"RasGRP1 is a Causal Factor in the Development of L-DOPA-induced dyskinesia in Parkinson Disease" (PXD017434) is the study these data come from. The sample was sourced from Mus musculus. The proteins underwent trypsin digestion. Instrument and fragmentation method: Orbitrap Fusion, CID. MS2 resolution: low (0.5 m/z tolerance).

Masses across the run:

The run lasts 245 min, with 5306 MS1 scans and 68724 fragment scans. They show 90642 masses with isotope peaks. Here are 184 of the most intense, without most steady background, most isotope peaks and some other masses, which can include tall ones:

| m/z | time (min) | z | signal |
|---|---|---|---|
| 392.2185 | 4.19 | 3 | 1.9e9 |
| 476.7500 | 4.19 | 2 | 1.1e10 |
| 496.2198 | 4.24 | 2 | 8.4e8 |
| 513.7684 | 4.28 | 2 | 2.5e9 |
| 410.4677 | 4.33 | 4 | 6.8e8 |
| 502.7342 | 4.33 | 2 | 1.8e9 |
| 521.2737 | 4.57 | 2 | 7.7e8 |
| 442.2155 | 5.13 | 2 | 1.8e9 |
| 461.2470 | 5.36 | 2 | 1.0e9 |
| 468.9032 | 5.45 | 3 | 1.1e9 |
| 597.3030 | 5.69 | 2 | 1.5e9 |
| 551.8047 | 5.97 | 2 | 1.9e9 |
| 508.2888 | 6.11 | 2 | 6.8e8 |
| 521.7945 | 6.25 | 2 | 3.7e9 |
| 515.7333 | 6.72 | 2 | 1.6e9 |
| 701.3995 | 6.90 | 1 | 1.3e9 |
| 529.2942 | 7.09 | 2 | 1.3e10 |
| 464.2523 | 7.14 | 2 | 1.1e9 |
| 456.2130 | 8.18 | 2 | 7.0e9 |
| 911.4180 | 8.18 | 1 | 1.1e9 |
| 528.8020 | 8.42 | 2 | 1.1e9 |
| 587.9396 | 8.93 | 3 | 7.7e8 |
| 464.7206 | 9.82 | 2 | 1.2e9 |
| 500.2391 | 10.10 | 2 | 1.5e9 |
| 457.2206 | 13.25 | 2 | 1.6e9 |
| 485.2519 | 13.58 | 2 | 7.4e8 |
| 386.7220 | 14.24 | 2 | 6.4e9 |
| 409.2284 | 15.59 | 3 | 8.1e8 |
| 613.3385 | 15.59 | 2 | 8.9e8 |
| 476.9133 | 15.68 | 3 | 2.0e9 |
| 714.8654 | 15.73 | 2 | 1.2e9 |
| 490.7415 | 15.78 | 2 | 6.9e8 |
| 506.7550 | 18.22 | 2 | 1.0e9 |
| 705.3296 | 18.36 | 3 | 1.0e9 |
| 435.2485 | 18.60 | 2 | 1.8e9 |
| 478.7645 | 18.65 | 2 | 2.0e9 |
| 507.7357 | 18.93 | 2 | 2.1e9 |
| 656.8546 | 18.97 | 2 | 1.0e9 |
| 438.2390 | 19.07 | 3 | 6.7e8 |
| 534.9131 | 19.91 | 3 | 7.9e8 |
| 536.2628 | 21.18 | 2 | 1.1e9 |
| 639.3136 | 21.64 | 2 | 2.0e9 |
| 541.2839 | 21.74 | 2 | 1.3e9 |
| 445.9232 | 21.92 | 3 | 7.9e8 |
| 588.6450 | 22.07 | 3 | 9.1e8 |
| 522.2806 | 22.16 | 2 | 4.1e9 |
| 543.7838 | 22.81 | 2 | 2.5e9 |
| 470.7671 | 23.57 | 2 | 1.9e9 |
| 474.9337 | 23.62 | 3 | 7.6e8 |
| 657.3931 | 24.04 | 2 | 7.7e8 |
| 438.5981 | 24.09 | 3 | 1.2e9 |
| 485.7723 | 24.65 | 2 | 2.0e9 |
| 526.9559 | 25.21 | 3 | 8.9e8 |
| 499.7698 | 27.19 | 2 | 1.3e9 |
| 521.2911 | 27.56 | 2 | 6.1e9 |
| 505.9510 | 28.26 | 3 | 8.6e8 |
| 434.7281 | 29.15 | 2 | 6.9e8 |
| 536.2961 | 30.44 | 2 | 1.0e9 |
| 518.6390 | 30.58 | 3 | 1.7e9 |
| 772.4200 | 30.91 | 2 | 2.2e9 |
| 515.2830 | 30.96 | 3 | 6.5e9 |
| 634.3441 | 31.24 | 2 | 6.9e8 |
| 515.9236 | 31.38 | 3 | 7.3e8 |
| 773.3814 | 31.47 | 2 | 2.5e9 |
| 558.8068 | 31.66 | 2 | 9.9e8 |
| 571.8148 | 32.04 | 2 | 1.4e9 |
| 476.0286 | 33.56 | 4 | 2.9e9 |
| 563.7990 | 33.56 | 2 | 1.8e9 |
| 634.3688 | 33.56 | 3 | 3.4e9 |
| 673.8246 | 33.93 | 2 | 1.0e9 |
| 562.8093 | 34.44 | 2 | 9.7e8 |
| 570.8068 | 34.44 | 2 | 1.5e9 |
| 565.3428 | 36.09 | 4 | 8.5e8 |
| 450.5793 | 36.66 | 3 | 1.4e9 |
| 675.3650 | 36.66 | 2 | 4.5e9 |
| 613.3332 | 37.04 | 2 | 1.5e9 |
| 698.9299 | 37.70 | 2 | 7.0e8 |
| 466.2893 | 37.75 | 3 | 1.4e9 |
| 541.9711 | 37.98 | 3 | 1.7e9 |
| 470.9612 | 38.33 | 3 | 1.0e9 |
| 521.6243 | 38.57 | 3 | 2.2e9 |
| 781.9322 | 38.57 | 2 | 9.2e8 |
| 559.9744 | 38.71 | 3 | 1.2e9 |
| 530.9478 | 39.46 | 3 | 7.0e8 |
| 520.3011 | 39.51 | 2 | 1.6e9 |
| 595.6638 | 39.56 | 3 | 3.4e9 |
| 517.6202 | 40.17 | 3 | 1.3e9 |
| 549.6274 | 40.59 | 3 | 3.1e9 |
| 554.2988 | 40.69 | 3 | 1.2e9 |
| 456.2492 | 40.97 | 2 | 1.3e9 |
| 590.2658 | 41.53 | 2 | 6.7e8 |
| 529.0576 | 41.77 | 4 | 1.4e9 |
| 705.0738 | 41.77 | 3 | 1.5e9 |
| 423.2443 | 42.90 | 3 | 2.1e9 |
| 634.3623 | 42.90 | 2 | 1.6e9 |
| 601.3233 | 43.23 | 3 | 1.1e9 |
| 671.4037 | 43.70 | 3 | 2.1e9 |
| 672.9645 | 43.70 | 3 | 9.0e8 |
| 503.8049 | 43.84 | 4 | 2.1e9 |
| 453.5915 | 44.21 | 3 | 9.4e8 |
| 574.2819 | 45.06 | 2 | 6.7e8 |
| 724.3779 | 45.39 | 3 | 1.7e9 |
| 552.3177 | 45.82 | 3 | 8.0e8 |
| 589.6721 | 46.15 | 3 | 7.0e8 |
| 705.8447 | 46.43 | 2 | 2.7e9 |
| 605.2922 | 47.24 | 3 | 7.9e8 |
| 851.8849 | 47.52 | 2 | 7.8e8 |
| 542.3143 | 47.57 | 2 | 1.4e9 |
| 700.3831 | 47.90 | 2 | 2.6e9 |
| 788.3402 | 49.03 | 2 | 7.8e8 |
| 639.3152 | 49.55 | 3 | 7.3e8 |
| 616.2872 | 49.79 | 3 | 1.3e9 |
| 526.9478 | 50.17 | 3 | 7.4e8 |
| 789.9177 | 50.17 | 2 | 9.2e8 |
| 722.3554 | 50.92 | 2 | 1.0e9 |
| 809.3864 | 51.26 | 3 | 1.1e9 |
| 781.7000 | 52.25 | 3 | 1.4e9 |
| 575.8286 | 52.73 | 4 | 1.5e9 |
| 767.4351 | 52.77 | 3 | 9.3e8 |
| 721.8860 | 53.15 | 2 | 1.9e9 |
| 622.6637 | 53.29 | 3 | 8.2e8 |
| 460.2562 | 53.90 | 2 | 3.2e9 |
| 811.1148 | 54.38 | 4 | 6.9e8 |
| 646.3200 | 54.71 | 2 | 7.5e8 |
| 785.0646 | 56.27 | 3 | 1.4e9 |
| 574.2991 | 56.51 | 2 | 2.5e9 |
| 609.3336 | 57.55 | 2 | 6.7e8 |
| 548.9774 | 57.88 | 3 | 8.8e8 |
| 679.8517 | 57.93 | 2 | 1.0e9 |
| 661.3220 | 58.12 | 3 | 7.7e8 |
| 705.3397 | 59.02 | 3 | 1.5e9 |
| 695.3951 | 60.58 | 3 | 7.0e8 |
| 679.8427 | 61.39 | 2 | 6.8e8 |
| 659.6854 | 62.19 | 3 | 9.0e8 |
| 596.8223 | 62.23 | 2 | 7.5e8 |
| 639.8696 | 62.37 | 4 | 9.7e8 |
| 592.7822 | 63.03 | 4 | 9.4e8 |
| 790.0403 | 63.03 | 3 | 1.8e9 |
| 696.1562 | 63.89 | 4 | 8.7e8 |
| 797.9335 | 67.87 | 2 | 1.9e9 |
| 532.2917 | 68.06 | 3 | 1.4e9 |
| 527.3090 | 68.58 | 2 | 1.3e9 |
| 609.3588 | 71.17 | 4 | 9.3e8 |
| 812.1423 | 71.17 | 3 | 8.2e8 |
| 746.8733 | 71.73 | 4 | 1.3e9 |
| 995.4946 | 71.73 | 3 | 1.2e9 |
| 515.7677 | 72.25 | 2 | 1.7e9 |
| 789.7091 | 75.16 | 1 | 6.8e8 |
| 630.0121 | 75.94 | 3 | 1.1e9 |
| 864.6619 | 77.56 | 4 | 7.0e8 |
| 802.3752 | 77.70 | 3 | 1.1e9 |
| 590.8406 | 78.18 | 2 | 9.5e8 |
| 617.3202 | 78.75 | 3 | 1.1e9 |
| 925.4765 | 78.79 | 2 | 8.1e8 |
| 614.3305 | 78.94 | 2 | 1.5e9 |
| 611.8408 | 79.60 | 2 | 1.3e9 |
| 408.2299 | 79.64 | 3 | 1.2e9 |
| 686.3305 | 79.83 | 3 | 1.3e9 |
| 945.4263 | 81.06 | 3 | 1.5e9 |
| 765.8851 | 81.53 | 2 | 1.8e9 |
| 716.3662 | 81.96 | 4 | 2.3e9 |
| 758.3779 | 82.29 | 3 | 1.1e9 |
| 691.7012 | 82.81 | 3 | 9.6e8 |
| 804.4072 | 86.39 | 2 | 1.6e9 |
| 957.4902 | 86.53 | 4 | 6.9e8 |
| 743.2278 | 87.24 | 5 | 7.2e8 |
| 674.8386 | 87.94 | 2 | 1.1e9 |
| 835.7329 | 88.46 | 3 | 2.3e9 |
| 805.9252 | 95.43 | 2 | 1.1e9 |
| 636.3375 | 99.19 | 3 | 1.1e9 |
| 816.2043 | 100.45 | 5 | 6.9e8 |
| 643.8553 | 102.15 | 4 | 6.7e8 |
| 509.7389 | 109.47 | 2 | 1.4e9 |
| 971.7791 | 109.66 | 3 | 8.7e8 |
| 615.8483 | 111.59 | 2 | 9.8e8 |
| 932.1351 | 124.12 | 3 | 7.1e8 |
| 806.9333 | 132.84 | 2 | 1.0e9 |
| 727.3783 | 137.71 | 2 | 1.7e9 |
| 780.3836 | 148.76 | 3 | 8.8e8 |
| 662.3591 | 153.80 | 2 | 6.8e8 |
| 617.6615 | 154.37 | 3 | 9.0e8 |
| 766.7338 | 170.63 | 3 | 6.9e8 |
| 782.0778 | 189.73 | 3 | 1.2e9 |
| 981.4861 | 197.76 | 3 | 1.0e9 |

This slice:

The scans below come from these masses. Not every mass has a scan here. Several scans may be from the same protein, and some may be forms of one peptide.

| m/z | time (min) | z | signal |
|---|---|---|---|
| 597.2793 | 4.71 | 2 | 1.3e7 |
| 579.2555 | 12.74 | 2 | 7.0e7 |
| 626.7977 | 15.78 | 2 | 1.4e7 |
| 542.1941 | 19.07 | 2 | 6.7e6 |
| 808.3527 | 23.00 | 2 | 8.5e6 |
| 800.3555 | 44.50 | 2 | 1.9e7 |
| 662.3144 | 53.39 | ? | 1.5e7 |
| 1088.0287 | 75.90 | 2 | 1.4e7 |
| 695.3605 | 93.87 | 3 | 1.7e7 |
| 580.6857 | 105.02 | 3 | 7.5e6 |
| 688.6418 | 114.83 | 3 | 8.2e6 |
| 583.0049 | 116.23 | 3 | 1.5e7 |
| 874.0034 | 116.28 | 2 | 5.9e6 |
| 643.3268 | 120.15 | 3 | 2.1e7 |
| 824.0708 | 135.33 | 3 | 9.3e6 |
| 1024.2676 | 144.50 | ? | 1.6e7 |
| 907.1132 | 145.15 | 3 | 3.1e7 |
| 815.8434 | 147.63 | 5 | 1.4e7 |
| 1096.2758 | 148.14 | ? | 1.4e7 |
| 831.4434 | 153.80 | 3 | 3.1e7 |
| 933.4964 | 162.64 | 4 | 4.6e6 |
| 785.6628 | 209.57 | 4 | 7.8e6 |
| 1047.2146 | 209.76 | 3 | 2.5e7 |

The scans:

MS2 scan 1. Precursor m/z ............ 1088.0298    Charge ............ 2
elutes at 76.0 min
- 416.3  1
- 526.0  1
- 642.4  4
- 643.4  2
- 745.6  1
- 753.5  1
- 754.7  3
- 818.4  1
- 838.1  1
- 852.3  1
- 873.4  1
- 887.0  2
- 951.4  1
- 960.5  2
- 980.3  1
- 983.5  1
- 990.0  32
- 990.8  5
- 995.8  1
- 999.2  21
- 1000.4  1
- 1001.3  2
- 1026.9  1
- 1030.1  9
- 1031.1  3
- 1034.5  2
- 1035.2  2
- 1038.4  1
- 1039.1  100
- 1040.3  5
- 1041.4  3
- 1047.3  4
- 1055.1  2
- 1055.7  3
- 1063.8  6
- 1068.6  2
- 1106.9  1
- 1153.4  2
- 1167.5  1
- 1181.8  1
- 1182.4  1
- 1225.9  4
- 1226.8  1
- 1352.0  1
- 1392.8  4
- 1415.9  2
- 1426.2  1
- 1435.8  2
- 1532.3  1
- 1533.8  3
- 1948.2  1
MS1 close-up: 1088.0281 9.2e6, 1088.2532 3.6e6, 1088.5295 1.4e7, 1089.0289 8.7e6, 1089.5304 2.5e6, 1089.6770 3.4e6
Fragment assignments: y5 = 642.4; y8 +PK(tmt)E = 1225.9; y9 +S(ph) = 1392.8; b6 = 1047.3; b8 +K(tmt)E = 1533.8; b5-H3PO4 = 852.3; b6-NH3 = 1030.1; b8-H3PO4 = 1435.8; prec-H3PO4++ = 1039.1; y5 13C = 643.4; b6-NH3 13C = 1031.1; y8 13C = 1226.8
Ranked matches: {"(ac)-S(ph)K(tmt)SES(ph)PK(tmt)EPEQLR": 0.60, "(ac)-SK(tmt)S(ph)ES(ph)PK(tmt)EPEQLR": 0.20}

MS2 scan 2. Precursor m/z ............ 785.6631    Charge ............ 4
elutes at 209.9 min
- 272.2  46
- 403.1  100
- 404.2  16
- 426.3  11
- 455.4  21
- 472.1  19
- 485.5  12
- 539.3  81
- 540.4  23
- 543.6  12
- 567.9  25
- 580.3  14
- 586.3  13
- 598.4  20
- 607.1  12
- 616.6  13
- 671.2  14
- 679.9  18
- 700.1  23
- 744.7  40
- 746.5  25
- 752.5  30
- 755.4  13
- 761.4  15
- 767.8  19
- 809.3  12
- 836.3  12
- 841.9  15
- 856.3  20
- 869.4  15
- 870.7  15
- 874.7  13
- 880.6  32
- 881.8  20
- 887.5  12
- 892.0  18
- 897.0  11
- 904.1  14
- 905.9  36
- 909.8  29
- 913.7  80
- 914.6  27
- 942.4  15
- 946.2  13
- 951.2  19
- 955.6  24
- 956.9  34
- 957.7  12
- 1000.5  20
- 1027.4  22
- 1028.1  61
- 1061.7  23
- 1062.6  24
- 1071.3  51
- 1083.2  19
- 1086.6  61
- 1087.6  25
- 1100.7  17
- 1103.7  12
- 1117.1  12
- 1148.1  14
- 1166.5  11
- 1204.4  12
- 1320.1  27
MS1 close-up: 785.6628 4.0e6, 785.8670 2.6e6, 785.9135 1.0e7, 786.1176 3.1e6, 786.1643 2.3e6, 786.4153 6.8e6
Fragment assignments: y2 +PR = 272.2; y3 +M = 403.1; y6 +EDV = 746.5; y9 +QQT = 1103.7; y14++ = 836.3; y18++ = 1027.4; b3 +(tmt)-IPV = 539.3; b8 = 1086.6; b18++ = 1083.2; y16-H2O++ = 913.7; b16-H2O++ = 946.2; b15++ or b16-H3PO4++ = 905.9; b22++ or b23-H3PO4++ = 1320.1; prec-H3PO4++++ = 761.4; y3 13C = 404.2; b3 13C = 540.4; b8 13C = 1087.6
Ranked matches: {"(tmt)-IPVPSS(ph)PVPIATIDLVQQQTEDVMPR": 0.70, "(tmt)-IPVPS(ph)SPVPIATIDLVQQQTEDVMPR": 0.15}

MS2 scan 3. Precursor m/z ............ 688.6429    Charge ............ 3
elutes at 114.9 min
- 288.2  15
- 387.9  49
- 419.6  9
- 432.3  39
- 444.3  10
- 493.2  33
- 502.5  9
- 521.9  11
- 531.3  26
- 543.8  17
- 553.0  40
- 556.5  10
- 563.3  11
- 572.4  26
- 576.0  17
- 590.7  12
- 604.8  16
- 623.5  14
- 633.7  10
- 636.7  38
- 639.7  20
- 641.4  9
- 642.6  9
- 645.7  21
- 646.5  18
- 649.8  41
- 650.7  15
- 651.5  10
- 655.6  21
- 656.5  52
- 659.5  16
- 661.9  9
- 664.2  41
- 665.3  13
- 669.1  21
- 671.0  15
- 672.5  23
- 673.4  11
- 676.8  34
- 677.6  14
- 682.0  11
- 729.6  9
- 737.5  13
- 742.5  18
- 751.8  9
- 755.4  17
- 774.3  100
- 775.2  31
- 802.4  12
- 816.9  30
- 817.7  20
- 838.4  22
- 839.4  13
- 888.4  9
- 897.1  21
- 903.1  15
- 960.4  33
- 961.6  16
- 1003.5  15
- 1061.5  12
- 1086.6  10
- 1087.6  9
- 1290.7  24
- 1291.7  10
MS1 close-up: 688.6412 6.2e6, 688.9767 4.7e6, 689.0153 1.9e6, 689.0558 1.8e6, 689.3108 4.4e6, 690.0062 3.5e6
Fragment assignments: y3 +C(cam)PR = 432.3; y4 +M = 563.3; y6 +PN = 774.3; y6++ = 387.9; y8 +GE = 960.4; y9 +T = 1061.5; y9++ = 531.3; y10++ +F = 604.8; y11++ +T = 655.6; b7 = 1003.5; b8++ +T = 553.0; b10 +GE = 1290.7; b13++ +PNM = 816.9; b14++ +C(cam) = 897.1; b5-H2O = 737.5; b6-H2O = 838.4; b8-H2O = 1086.6; b8-H2O++ = 543.8; b9-H2O++ = 572.4; b10-H2O++ = 636.7; b12-H2O++ = 742.5; b11-H3PO4++ or b10++ = 645.7; b5 or y13++ = 755.4; y6 13C = 775.2; b6-H2O 13C = 839.4; y8 13C = 961.6; b10 13C = 1291.7
Ranked matches: {"(tmt)-AS(ph)SVTTFTGEPNMC(cam)PR": 0.95}

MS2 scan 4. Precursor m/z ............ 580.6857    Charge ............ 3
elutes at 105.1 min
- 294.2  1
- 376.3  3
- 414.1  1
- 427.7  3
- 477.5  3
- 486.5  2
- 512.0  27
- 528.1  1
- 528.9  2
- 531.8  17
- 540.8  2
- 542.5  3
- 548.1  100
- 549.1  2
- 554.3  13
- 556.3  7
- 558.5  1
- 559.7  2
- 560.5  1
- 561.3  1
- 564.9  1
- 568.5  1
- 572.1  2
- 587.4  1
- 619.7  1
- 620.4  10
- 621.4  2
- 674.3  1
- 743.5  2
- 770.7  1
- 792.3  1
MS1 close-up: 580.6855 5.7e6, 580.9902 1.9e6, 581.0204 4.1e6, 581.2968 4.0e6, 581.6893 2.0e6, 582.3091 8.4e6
Fragment assignments: y1 +K(tmt) = 376.3; y3 +PF = 620.4; b4++ = 427.7; b5++ +V = 477.5; b6-H3PO4++ = 512.0; prec-H3PO4+++ = 548.1; y3 13C = 621.4
Ranked matches: {"(tmt)-K(tmt)PGIVS(ph)PFK(tmt)": 0.98}

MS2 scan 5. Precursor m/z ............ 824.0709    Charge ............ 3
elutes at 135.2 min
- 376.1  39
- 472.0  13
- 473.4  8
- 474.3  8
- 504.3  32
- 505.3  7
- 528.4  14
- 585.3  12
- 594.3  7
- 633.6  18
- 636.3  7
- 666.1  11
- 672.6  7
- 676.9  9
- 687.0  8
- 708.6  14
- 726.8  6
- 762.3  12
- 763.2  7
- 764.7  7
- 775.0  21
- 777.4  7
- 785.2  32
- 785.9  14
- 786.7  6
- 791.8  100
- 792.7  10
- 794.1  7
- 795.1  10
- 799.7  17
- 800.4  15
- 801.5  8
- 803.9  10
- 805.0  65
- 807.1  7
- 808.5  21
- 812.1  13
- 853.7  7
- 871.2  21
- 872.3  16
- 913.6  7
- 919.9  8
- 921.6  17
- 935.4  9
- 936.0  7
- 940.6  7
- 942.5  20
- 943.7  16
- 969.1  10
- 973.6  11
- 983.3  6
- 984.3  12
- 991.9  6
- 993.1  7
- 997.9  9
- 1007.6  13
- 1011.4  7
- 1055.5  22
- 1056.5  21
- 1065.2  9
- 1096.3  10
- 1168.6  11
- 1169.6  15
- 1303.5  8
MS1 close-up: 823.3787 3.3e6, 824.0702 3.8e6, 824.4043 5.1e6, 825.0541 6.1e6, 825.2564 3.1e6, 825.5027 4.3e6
Fragment assignments: y1 +K(tmt) = 376.1; y2 +Q = 504.3; y4 +EE = 762.3; y9++ = 708.6; y10++ +I = 764.7; y11++ +A = 800.4; b6 = 871.2; b7 +A = 942.5; b7++ = 472.0; b8 +I = 1055.5; b8++ = 528.4; b9 +L = 1168.6; b9++ = 585.3; b15++ = 984.3; prec-H3PO4+++ = 791.8; y2 13C = 505.3; y4 13C = 763.2
Ranked matches: {"(ac)-AADDK(tmt)VAILT(ph)DDEEEQK(tmt)": 0.99}

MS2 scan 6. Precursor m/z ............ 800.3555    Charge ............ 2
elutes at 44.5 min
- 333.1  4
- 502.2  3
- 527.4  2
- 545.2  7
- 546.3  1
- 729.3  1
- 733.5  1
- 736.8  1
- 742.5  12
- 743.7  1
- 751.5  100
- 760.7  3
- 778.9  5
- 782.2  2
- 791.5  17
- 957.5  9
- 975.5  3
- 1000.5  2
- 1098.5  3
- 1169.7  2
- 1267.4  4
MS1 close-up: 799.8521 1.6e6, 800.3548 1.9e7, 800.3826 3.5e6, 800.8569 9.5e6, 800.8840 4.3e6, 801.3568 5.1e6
Fragment assignments: y3 +GTR = 333.1; y5 +PD = 545.2; y10 = 1098.5; b3 +(tmt)-NSA = 502.2; b10 = 1267.4; y10-H3PO4 = 1000.5; b8-H3PO4 = 957.5; b10-H3PO4 = 1169.7; prec-H3PO4++ = 751.5; prec-H2O++ = 791.5; y5 13C = 546.3
Ranked matches: {"(tmt)-NSAPASMS(ph)PDGTR": 0.75, "(tmt)-NSAPAS(ph)MSPDGTR": 0.15}

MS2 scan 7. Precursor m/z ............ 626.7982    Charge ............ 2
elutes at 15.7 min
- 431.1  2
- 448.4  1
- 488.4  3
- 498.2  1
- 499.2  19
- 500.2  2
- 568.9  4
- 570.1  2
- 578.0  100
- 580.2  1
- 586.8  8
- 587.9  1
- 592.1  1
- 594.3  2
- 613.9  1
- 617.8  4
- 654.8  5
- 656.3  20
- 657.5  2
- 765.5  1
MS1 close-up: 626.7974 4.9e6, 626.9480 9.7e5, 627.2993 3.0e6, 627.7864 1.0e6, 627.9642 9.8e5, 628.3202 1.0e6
Fragment assignments: y5 = 488.4; y7 +PA = 656.3; b3-H3PO4 = 499.2; prec-H3PO4++ = 578.0; prec-H2O++ = 617.8; b3-H3PO4 13C = 500.2; y7 13C = 657.5
Ranked matches: {"(tmt)-EAS(ph)PAGGAQR": 0.90}

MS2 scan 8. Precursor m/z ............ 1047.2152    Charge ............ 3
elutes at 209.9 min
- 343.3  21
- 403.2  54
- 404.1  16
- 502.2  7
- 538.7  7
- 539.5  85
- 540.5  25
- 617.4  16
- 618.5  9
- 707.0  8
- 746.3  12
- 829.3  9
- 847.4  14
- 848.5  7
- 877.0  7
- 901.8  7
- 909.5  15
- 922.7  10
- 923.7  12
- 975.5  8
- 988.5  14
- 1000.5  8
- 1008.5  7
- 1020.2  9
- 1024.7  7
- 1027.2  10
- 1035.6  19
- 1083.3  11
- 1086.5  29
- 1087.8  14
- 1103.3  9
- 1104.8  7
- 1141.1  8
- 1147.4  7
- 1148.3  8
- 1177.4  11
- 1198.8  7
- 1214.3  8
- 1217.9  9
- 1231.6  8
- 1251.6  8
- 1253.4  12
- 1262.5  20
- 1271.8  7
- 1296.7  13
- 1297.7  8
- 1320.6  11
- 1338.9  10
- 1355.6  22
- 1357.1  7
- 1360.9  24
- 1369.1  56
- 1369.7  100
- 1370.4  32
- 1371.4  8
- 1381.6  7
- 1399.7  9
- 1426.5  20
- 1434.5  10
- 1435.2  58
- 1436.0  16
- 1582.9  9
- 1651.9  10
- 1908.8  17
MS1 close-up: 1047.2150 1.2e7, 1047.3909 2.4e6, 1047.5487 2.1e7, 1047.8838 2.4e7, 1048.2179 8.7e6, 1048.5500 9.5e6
Fragment assignments: y3 +MPR = 403.2; y4 +V = 502.2; y5 +D = 617.4; y6 +E = 746.3; y7 +T = 847.4; y8 +Q = 975.5; y10 +QQ = 1231.6; y16++ = 922.7; b1 +(tmt)-I = 343.3; b3 +PV = 539.5; b10 = 1296.7; b18++ = 1083.3; b19++ +Q = 1147.4; b21++ +TE = 1262.5; b23++ +DV = 1369.1; b24++ +M = 1435.2; y7-H2O = 829.3; b8-H3PO4 = 988.5; b10-H3PO4 = 1198.8; b21-H2O++ = 1253.4; b23-H3PO4++ = 1320.6; b25-H3PO4++ = 1434.5; b8 or y9-NH3 = 1086.5; y3 13C = 404.1; b3 13C = 540.5; y7 13C = 848.5; b10 13C = 1297.7
Ranked matches: {"(tmt)-IPVPSS(ph)PVPIATIDLVQQQTEDVMPR": 0.80, "(tmt)-IPVPS(ph)SPVPIATIDLVQQQTEDVMPR": 0.15}

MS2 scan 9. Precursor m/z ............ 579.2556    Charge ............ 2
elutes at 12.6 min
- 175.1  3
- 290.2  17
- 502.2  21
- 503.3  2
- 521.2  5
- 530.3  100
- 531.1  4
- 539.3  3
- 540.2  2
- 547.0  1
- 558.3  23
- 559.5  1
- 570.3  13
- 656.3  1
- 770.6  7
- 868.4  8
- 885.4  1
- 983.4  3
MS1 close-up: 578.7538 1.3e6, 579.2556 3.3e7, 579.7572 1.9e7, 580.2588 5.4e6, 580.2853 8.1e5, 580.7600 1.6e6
Fragment assignments: y1 +R = 175.1; y2 +D = 290.2; y4 +PD = 502.2; b4 = 656.3; b6 +PD = 868.4; b7 +D = 983.4; b4-H3PO4 = 558.3; b6-H3PO4 = 770.6; b7-H3PO4 = 885.4; prec-H3PO4++ = 530.3; prec-H2O++ = 570.3; y4 13C = 503.3; b4-H3PO4 13C = 559.5
Ranked matches: {"(tmt)-TTGS(ph)PDDR": 0.75, "(tmt)-T(ph)TGSPDDR": 0.10, "(tmt)-TT(ph)GSPDDR": 0.05}

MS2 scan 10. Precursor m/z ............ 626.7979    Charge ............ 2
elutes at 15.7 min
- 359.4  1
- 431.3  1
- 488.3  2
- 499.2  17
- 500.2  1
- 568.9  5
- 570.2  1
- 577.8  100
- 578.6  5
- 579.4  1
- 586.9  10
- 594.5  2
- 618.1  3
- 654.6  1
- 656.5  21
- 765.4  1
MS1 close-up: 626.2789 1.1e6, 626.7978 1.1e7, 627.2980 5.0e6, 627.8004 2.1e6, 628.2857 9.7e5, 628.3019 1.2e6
Fragment assignments: y4 = 431.3; y7 +PAG = 656.5; b5 = 765.4; b3-H3PO4 = 499.2; prec-H3PO4++ = 577.8; prec-H2O++ = 618.1; b3-H3PO4 13C = 500.2
Ranked matches: {"(tmt)-EAS(ph)PAGGAQR": 0.90}

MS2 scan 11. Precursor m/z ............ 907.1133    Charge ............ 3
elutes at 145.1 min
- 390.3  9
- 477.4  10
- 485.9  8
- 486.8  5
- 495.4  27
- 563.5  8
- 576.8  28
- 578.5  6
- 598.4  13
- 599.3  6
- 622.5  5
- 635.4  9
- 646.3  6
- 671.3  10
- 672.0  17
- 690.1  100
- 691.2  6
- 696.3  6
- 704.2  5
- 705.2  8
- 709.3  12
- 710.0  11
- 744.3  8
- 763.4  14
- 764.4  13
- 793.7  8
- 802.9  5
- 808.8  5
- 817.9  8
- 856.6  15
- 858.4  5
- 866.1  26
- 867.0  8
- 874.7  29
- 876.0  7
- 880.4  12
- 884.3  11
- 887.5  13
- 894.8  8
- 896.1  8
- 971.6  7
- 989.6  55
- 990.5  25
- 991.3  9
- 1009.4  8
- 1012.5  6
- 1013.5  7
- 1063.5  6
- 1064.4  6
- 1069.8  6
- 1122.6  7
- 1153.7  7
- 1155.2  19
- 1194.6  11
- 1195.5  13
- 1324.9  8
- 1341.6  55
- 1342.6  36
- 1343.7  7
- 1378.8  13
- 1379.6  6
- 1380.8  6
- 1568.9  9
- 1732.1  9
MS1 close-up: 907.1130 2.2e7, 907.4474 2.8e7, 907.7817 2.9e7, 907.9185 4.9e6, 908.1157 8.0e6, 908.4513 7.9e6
Fragment assignments: y2 +TK(tmt) = 477.4; y3 +T = 578.5; y4 +G = 635.4; y7 +PQE = 989.6; y7++ = 495.4; y8++ +Y = 576.8; y10 +PE = 1378.8; y10++ = 690.1; y11++ +F = 763.4; y16++ = 1012.5; y19++ +VS(ph)V = 1195.5; b4 = 696.3; b6 +PS = 880.4; b7 +E = 1009.4; b9 +GQ = 1194.6; b10 +F = 1341.6; b10++ = 671.3; b13++ +PEY = 866.1; y7-H2O = 971.6; b4-H3PO4 = 598.4; b10-H3PO4++ = 622.5; prec-H3PO4+++ = 874.7; b4-H3PO4 13C = 599.3; y7 13C = 990.5; b10 13C = 1342.6; y10 13C = 1379.6
Ranked matches: {"(tmt)-TVS(ph)VPSEGQFPEYPQEGTTK(tmt)": 0.80, "(tmt)-T(ph)VSVPSEGQFPEYPQEGTTK(tmt)": 0.15}

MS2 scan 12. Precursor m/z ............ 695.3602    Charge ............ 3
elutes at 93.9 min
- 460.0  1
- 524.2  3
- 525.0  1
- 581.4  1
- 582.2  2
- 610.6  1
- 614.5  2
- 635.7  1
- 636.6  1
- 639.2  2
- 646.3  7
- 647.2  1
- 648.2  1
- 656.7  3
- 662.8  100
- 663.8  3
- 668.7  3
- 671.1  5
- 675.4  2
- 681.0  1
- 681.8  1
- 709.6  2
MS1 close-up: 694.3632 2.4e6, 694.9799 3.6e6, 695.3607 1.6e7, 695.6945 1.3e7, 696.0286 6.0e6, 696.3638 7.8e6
Fragment assignments: y6++ = 524.2; prec-H3PO4+++ = 662.8
Ranked matches: {"(tmt)-VAILT(ph)DDEEEQK(tmt)R": 0.90}

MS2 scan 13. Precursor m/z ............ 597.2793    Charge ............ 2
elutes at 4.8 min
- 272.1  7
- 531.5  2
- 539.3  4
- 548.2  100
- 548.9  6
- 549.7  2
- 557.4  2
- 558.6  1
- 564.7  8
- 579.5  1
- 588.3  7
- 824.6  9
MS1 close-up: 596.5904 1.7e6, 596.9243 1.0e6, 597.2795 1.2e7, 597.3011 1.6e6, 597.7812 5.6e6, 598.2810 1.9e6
Fragment assignments: y2 +PR = 272.1; b6-H3PO4 = 824.6; prec-H3PO4++ = 548.2; prec-H2O++ = 588.3
Ranked matches: {"(tmt)-ETHSAS(ph)PR": 0.40, "(tmt)-ET(ph)HSASPR": 0.10, "(tmt)-ETHS(ph)ASPR": 0.05}

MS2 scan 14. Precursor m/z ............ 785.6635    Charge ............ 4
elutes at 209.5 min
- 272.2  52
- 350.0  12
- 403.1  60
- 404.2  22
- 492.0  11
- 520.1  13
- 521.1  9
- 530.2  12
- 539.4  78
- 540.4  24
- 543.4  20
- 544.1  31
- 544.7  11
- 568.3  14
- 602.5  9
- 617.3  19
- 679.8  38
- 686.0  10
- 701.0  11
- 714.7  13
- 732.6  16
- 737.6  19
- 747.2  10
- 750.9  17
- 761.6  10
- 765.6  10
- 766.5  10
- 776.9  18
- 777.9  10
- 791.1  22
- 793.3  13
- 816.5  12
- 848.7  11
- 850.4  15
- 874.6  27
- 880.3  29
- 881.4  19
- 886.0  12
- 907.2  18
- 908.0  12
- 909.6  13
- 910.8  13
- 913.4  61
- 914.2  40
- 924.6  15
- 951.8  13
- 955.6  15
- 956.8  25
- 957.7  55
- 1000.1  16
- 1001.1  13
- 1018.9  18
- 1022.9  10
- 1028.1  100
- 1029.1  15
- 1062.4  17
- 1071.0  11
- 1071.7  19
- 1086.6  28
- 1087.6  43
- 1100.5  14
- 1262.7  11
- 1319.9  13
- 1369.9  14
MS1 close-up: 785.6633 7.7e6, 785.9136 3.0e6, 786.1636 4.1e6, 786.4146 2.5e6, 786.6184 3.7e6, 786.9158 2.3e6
Fragment assignments: y2 +PR = 272.2; y3 +M = 403.1; y5 +DV = 617.3; b3 +(tmt)-IPV = 539.4; b8 = 1086.6; b22++ = 1319.9; prec-H3PO4++++ = 761.6; y3 13C = 404.2; b3 13C = 540.4
Ranked matches: {"(tmt)-IPVPSS(ph)PVPIATIDLVQQQTEDVMPR": 0.45, "(tmt)-IPVPS(ph)SPVPIATIDLVQQQTEDVMPR": 0.10}

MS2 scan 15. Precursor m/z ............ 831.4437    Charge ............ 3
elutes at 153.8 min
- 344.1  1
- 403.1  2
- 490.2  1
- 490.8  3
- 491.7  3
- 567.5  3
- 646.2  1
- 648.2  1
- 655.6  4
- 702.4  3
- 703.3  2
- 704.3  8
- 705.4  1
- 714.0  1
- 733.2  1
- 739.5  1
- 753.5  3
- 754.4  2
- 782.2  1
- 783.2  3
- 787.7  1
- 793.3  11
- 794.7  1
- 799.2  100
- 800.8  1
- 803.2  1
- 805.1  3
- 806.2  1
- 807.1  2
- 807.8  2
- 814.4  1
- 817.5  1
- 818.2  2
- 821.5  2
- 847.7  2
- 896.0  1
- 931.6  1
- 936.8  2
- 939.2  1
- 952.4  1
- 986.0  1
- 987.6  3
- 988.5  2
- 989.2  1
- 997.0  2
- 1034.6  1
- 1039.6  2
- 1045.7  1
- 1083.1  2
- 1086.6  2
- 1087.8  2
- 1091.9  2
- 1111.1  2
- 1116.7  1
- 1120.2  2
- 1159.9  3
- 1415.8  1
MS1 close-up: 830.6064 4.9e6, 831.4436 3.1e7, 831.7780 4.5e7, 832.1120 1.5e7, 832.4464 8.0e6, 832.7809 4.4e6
Fragment assignments: y6 = 702.4; y9 +GLD = 987.6; y10 +V = 1086.6; b10++ = 753.5; b18++ = 1159.9; b6-H3PO4++ = 490.8; b18-H3PO4++ = 1111.1; b9++ or b10-H3PO4++ = 704.3; prec-H3PO4+++ = 799.2; y6 13C = 703.3; y9 13C = 988.5
Ranked matches: {"(tmt)-VK(tmt)PAGS(ph)VNDVGLDALDLDR": 0.99}

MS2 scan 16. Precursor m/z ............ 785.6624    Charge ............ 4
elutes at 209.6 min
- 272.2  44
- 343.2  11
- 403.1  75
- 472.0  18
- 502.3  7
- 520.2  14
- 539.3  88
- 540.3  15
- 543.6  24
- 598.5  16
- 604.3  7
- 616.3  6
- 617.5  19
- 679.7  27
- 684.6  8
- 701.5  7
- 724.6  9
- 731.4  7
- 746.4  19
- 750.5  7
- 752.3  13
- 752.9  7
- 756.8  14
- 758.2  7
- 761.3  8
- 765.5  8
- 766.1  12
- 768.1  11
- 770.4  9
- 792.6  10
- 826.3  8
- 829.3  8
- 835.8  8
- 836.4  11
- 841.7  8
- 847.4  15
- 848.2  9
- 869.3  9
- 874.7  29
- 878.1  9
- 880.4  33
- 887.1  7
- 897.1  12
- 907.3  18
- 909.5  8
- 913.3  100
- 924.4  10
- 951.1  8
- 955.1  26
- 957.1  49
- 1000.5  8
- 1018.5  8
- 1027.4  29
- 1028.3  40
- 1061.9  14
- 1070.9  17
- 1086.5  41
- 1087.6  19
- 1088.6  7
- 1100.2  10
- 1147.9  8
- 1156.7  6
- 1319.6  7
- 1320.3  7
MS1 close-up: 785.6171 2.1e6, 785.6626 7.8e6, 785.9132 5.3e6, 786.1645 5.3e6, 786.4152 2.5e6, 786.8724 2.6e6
Fragment assignments: y2 +PR = 272.2; y3 +M = 403.1; y4 +V = 502.3; y5 +D = 617.5; y6 +E = 746.4; y7 +T = 847.4; y10++ +QQQ = 616.3; y14++ = 836.4; y15++ +T = 887.1; y18++ +PIA = 1027.4; b1 +(tmt)-I = 343.2; b3 +PV = 539.3; b8 = 1086.5; b11++ +PIA = 684.6; b16++ = 955.1; b22++ = 1319.6; y7-H2O = 829.3; y15-H2O++ = 878.1; b6-H3PO4 = 792.6; prec-H3PO4++++ = 761.3; b3 13C = 540.3; y7 13C = 848.2; b8 13C = 1087.6
Ranked matches: {"(tmt)-IPVPSS(ph)PVPIATIDLVQQQTEDVMPR": 0.75, "(tmt)-IPVPS(ph)SPVPIATIDLVQQQTEDVMPR": 0.20}

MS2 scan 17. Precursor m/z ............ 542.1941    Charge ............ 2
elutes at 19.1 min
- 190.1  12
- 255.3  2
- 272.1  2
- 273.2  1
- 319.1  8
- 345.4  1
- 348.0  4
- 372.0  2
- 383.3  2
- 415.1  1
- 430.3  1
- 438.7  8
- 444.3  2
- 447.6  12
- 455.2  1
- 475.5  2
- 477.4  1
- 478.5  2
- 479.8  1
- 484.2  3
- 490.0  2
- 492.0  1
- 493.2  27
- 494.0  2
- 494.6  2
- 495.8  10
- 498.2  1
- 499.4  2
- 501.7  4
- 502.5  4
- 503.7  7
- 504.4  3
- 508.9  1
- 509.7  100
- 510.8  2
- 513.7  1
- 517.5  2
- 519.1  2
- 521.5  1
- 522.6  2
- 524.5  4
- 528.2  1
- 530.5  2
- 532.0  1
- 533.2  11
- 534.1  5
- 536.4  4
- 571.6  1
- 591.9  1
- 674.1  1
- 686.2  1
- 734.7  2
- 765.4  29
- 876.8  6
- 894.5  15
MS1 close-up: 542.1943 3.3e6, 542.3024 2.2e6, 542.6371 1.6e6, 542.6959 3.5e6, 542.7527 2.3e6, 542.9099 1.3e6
Fragment assignments: y6 = 765.4; y6++ = 383.3; y7 +E = 894.5; y7++ = 447.6; b1 +(ac)-M(ox) = 190.1; b2 +E = 319.1; y2-NH3 = 255.3; y4-NH3 = 536.4; y7-H2O++ = 438.7; prec-H3PO4++ = 493.2; prec-H2O++ = 533.2
Ranked matches: {"(ac)-M(ox)EPDNS(ph)PR": 0.99}

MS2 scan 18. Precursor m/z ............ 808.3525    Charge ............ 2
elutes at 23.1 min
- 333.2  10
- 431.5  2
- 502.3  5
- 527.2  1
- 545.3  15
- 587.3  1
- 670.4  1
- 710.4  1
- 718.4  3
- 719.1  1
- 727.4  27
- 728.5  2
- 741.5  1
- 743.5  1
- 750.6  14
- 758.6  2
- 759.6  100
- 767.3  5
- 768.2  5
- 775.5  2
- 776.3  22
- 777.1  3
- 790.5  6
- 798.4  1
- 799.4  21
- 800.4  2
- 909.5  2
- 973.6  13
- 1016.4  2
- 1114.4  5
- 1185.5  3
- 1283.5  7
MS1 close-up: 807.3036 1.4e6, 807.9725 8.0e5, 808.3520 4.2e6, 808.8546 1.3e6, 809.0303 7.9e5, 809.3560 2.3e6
Fragment assignments: y3 +GTR = 333.2; y5 +PD = 545.3; y10 = 1114.4; b3 +(tmt)-NSA = 502.3; b5 +PA = 670.4; b10 = 1283.5; y5-H2O = 527.2; y10-H3PO4 = 1016.4; b8-H3PO4 = 973.6; prec-H3PO4++ = 759.6; prec-H2O++ = 799.4
Ranked matches: {"(tmt)-NSAPASM(ox)S(ph)PDGTR": 0.85, "(tmt)-NSAPAS(ph)M(ox)SPDGTR": 0.10}

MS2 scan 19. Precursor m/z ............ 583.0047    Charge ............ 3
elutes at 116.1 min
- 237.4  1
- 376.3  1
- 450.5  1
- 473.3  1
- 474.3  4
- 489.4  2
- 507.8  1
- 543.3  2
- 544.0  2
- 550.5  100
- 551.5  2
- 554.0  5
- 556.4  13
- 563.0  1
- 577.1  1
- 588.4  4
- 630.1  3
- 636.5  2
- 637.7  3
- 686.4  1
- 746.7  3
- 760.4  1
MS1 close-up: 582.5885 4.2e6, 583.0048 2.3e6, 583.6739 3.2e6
Fragment assignments: y2 +LK(tmt) = 489.4; y5++ +K(tmt)LF = 554.0; b2 +(tmt)-ED = 474.3; b5++ +S(ph)K(tmt)L = 556.4; b6++ +F = 630.1; y6-H3PO4++ = 588.4; prec-H3PO4+++ = 550.5
Ranked matches: {"(tmt)-EDS(ph)K(tmt)LFLK(tmt)": 0.99}

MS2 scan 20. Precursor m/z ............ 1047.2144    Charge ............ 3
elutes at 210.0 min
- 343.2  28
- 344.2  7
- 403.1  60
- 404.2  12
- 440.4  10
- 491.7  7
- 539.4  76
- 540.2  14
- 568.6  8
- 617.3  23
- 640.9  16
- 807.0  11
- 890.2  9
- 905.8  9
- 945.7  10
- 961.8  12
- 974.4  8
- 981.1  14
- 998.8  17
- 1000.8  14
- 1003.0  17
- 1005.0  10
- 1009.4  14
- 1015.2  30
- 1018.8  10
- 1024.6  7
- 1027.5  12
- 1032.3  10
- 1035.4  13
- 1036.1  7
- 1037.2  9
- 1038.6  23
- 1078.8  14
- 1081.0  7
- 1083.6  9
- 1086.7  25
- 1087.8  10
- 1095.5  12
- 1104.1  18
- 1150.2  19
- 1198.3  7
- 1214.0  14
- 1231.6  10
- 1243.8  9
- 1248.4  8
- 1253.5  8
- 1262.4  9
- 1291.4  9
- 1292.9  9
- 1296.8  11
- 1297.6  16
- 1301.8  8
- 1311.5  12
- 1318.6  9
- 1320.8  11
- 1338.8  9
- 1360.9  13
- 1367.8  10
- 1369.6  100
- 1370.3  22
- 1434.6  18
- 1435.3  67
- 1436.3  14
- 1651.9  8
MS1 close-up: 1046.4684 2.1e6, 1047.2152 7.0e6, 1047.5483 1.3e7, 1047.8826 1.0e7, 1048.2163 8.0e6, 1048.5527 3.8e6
Fragment assignments: y3 +MPR = 403.1; y5 +DV = 617.3; y10 = 1231.6; y18++ = 1027.5; b1 +(tmt)-I = 343.2; b2 +P = 440.4; b3 +V = 539.4; b8 = 1086.7; b10 +PI = 1296.8; b11 +A = 1367.8; b15++ = 905.8; b18++ +VQQ = 1083.6; b21++ +QTE = 1262.4; b23++ +DV = 1369.6; y22-H2O++ = 1243.8; y24-H3PO4++ = 1301.8; b25-H3PO4++ or b24++ = 1434.6; y3 13C = 404.2; b3 13C = 540.2; b8 13C = 1087.8
Ranked matches: {"(tmt)-IPVPSS(ph)PVPIATIDLVQQQTEDVMPR": 0.70, "(tmt)-IPVPS(ph)SPVPIATIDLVQQQTEDVMPR": 0.20}

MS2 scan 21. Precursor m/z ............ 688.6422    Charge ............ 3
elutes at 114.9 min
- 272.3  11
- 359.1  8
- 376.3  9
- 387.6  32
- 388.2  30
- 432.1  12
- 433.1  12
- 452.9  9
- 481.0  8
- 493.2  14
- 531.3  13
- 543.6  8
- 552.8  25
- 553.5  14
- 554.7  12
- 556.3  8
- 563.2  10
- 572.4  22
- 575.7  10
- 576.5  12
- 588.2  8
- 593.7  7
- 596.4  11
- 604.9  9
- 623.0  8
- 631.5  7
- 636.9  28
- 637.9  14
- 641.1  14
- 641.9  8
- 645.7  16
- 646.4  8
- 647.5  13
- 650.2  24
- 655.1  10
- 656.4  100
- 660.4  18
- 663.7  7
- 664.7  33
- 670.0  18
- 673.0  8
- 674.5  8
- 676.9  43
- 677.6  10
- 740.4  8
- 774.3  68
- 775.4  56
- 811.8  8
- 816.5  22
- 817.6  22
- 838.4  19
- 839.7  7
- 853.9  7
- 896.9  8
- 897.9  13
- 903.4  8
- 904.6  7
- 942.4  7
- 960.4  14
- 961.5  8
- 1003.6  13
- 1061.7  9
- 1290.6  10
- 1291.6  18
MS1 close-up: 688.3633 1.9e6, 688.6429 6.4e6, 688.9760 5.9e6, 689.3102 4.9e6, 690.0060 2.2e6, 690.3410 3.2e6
Fragment assignments: y2 +PR = 272.3; y3 +C(cam) = 432.1; y4 +M = 563.2; y6 +PN = 774.3; y6++ = 387.6; y7 +E = 903.4; y8 +G = 960.4; y8++ = 481.0; y9++ +T = 531.3; y10++ +F = 604.9; b2 +(tmt)-AS = 388.2; b7 = 1003.6; b8++ +T = 552.8; b10 +GE = 1290.6; y8-H2O = 942.4; b4-H3PO4 = 556.3; b6-H2O = 838.4; b8-H2O++ = 543.6; b9-H2O++ = 572.4; b10-H2O++ = 636.9; b10++ or b11-H3PO4++ = 645.7; prec-H3PO4+++ = 656.4; y8 13C = 961.5
Ranked matches: {"(tmt)-ASS(ph)VTTFTGEPNMC(cam)PR": 0.35, "(tmt)-AS(ph)SVTTFTGEPNMC(cam)PR": 0.30, "(tmt)-ASSVT(ph)TFTGEPNMC(cam)PR": 0.25, "(tmt)-ASSVTT(ph)FTGEPNMC(cam)PR": 0.10}

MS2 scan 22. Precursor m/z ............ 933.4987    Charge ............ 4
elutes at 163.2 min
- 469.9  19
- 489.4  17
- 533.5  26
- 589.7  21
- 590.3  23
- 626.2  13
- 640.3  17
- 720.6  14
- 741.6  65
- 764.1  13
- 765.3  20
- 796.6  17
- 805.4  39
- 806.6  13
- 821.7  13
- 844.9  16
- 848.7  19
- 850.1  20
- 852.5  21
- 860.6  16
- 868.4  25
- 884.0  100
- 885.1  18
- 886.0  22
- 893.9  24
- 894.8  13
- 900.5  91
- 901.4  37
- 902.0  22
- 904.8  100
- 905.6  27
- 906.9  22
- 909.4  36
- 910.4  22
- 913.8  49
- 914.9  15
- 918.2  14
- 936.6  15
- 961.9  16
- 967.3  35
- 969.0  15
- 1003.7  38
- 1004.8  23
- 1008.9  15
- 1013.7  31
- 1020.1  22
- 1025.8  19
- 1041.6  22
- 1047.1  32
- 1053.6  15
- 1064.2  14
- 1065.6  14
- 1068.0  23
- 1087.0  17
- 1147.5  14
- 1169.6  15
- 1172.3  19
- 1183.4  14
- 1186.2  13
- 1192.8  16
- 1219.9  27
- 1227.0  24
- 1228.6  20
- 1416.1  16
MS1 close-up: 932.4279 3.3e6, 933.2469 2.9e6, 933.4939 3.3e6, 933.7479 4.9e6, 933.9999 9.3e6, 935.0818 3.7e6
Fragment assignments: y2 +LK(tmt) = 489.4; y6 = 900.5; y7 +I = 1013.7; y12++ = 821.7; y13++ +E = 886.0; y18++ = 1183.4; y19++ +S = 1227.0; b8 = 1065.6; b8++ = 533.5; b10++ +LT = 640.3; b12++ +SD = 741.6; b13++ +Q = 805.4; y15-H3PO4++ = 969.0; b23++ or b24-H3PO4++ = 1416.1; prec-H3PO4++++ = 909.4; y6 13C = 901.4
Ranked matches: {"(tmt)-RPTPATLVLTSDQSS(ph)PEIDEDRIPNSLLK(tmt)": 0.95}

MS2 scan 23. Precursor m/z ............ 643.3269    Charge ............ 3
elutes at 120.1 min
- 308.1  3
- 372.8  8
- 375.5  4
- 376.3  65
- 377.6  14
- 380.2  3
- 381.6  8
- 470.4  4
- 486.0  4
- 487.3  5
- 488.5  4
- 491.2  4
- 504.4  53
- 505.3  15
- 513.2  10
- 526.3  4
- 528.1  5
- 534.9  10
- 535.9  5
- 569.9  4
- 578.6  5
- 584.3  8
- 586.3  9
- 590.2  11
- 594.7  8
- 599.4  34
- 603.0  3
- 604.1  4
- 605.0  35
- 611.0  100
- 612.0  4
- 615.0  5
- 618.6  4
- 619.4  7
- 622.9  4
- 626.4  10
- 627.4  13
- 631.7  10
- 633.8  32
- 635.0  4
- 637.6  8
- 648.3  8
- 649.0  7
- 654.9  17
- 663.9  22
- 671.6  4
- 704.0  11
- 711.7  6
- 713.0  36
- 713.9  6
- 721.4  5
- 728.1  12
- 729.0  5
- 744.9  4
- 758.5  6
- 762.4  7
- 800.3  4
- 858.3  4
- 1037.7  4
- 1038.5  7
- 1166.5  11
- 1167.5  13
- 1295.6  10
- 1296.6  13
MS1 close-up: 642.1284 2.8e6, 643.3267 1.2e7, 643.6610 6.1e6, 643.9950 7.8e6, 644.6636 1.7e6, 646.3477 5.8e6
Relative to scan 5, the neutral mass is about 542.23 Da lighter. Recurring here: scan 5's y1, y2, y4 and y11++. Moved by the same mass, divided by the ion's charge: that scan's b8 to 513.2 (b3 here), b9 to 626.4 (b4 here), b15++ to 713.0 (b10++ here).
Fragment assignments: y1 +K(tmt) = 376.3; y2 +Q = 504.4; y4 +EE = 762.4; y11++ = 800.3; b3 +(tmt)-VAI = 513.2; b4 +L = 626.4; b7 +T(ph)DD = 1037.7; b8 +E = 1166.5; b9 +E = 1295.6; b9++ = 648.3; b10++ +E = 713.0; y2-NH3 = 487.3; y8-H3PO4++ = 603.0; b7-H3PO4++ = 470.4; b8-H3PO4++ = 534.9; b9-H3PO4++ = 599.4; b10-H3PO4++ = 663.9; b10-H2O++ = 704.0; b11-H3PO4++ = 728.1; prec-H3PO4+++ = 611.0; y2 13C = 505.3
Ranked matches: {"(tmt)-VAILT(ph)DDEEEQK(tmt)": 0.99}

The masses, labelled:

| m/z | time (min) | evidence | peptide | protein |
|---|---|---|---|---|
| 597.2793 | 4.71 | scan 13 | (tmt)-ETHSAS(ph)PR (only a guess) | Mfsd6 (or a close relative), if the peptide is right |
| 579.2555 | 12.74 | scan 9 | (tmt)-TTGS(ph)PDDR (site uncertain) | Ccm2 |
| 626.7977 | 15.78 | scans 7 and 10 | (tmt)-EAS(ph)PAGGAQR | Mfsd6 (or a close relative) |
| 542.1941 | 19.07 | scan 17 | (ac)-M(ox)EPDNS(ph)PR | Ppp1r1a |
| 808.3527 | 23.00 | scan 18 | (tmt)-NSAPASM(ox)S(ph)PDGTR (site uncertain) | Dock4 |
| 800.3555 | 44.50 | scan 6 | (tmt)-NSAPASMS(ph)PDGTR (site uncertain) | Dock4 |
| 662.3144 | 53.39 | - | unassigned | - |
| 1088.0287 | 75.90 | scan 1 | (ac)-S(ph)K(tmt)SES(ph)PK(tmt)EPEQLR (uncertain) | Hnrnpa1, if the peptide is right |
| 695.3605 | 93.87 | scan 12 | (tmt)-VAILT(ph)DDEEEQK(tmt)R | Mfsd6 (or a close relative) |
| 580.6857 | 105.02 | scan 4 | (tmt)-K(tmt)PGIVS(ph)PFK(tmt) | Ccm2 |
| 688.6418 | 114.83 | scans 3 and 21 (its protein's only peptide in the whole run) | (tmt)-AS(ph)SVTTFTGEPNMC(cam)PR | Crip2 (rests on one peptide) |
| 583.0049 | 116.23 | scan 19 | (tmt)-EDS(ph)K(tmt)LFLK(tmt) | Slc43a2 |
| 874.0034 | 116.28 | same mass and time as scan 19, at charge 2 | (tmt)-EDS(ph)K(tmt)LFLK(tmt) | Slc43a2 |
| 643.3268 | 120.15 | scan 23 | (tmt)-VAILT(ph)DDEEEQK(tmt) | Mfsd6 (or a close relative) |
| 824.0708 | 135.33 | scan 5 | (ac)-AADDK(tmt)VAILT(ph)DDEEEQK(tmt) | Mfsd6 (or a close relative) |
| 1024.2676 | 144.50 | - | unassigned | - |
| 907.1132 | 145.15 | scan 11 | (tmt)-TVS(ph)VPSEGQFPEYPQEGTTK(tmt) (site uncertain) | Rasal2 |
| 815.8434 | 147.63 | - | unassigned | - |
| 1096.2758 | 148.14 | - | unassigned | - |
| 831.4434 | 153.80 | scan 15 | (tmt)-VK(tmt)PAGS(ph)VNDVGLDALDLDR | Evl |
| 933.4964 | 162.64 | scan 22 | (tmt)-RPTPATLVLTSDQSS(ph)PEIDEDRIPNSLLK(tmt) | Ppp1r1a |
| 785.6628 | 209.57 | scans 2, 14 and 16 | (tmt)-IPVPSS(ph)PVPIATIDLVQQQTEDVMPR (site uncertain) | Mfsd6 (or a close relative) |
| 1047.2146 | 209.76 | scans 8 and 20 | (tmt)-IPVPSS(ph)PVPIATIDLVQQQTEDVMPR (site uncertain) | Mfsd6 (or a close relative) |

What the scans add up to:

- Scans 2, 5, 7, 8, 10, 12, 16, 20 and 23: 5 peptides of Isoform 2 of Major facilitator superfamily domain-containing protein 6 (Mfsd6, Q8CBH5-2). These scans cover residues 2-19, 642-667 and 734-743 of its 774 residues. Each could also come from a close relative. Scans 13 and 14 may belong here too.
- Scans 4 and 9: 2 peptides of Cerebral cavernous malformations protein 2 homolog (Ccm2, Q8K2Y9). These scans cover residues 10-18 and 414-421 of its 453 residues.
- Scans 17 and 22: 2 peptides of Protein phosphatase 1 regulatory subunit 1A (Ppp1r1a, Q9ERT9). These scans cover residues 1-8 and 33-61 of its 171 residues.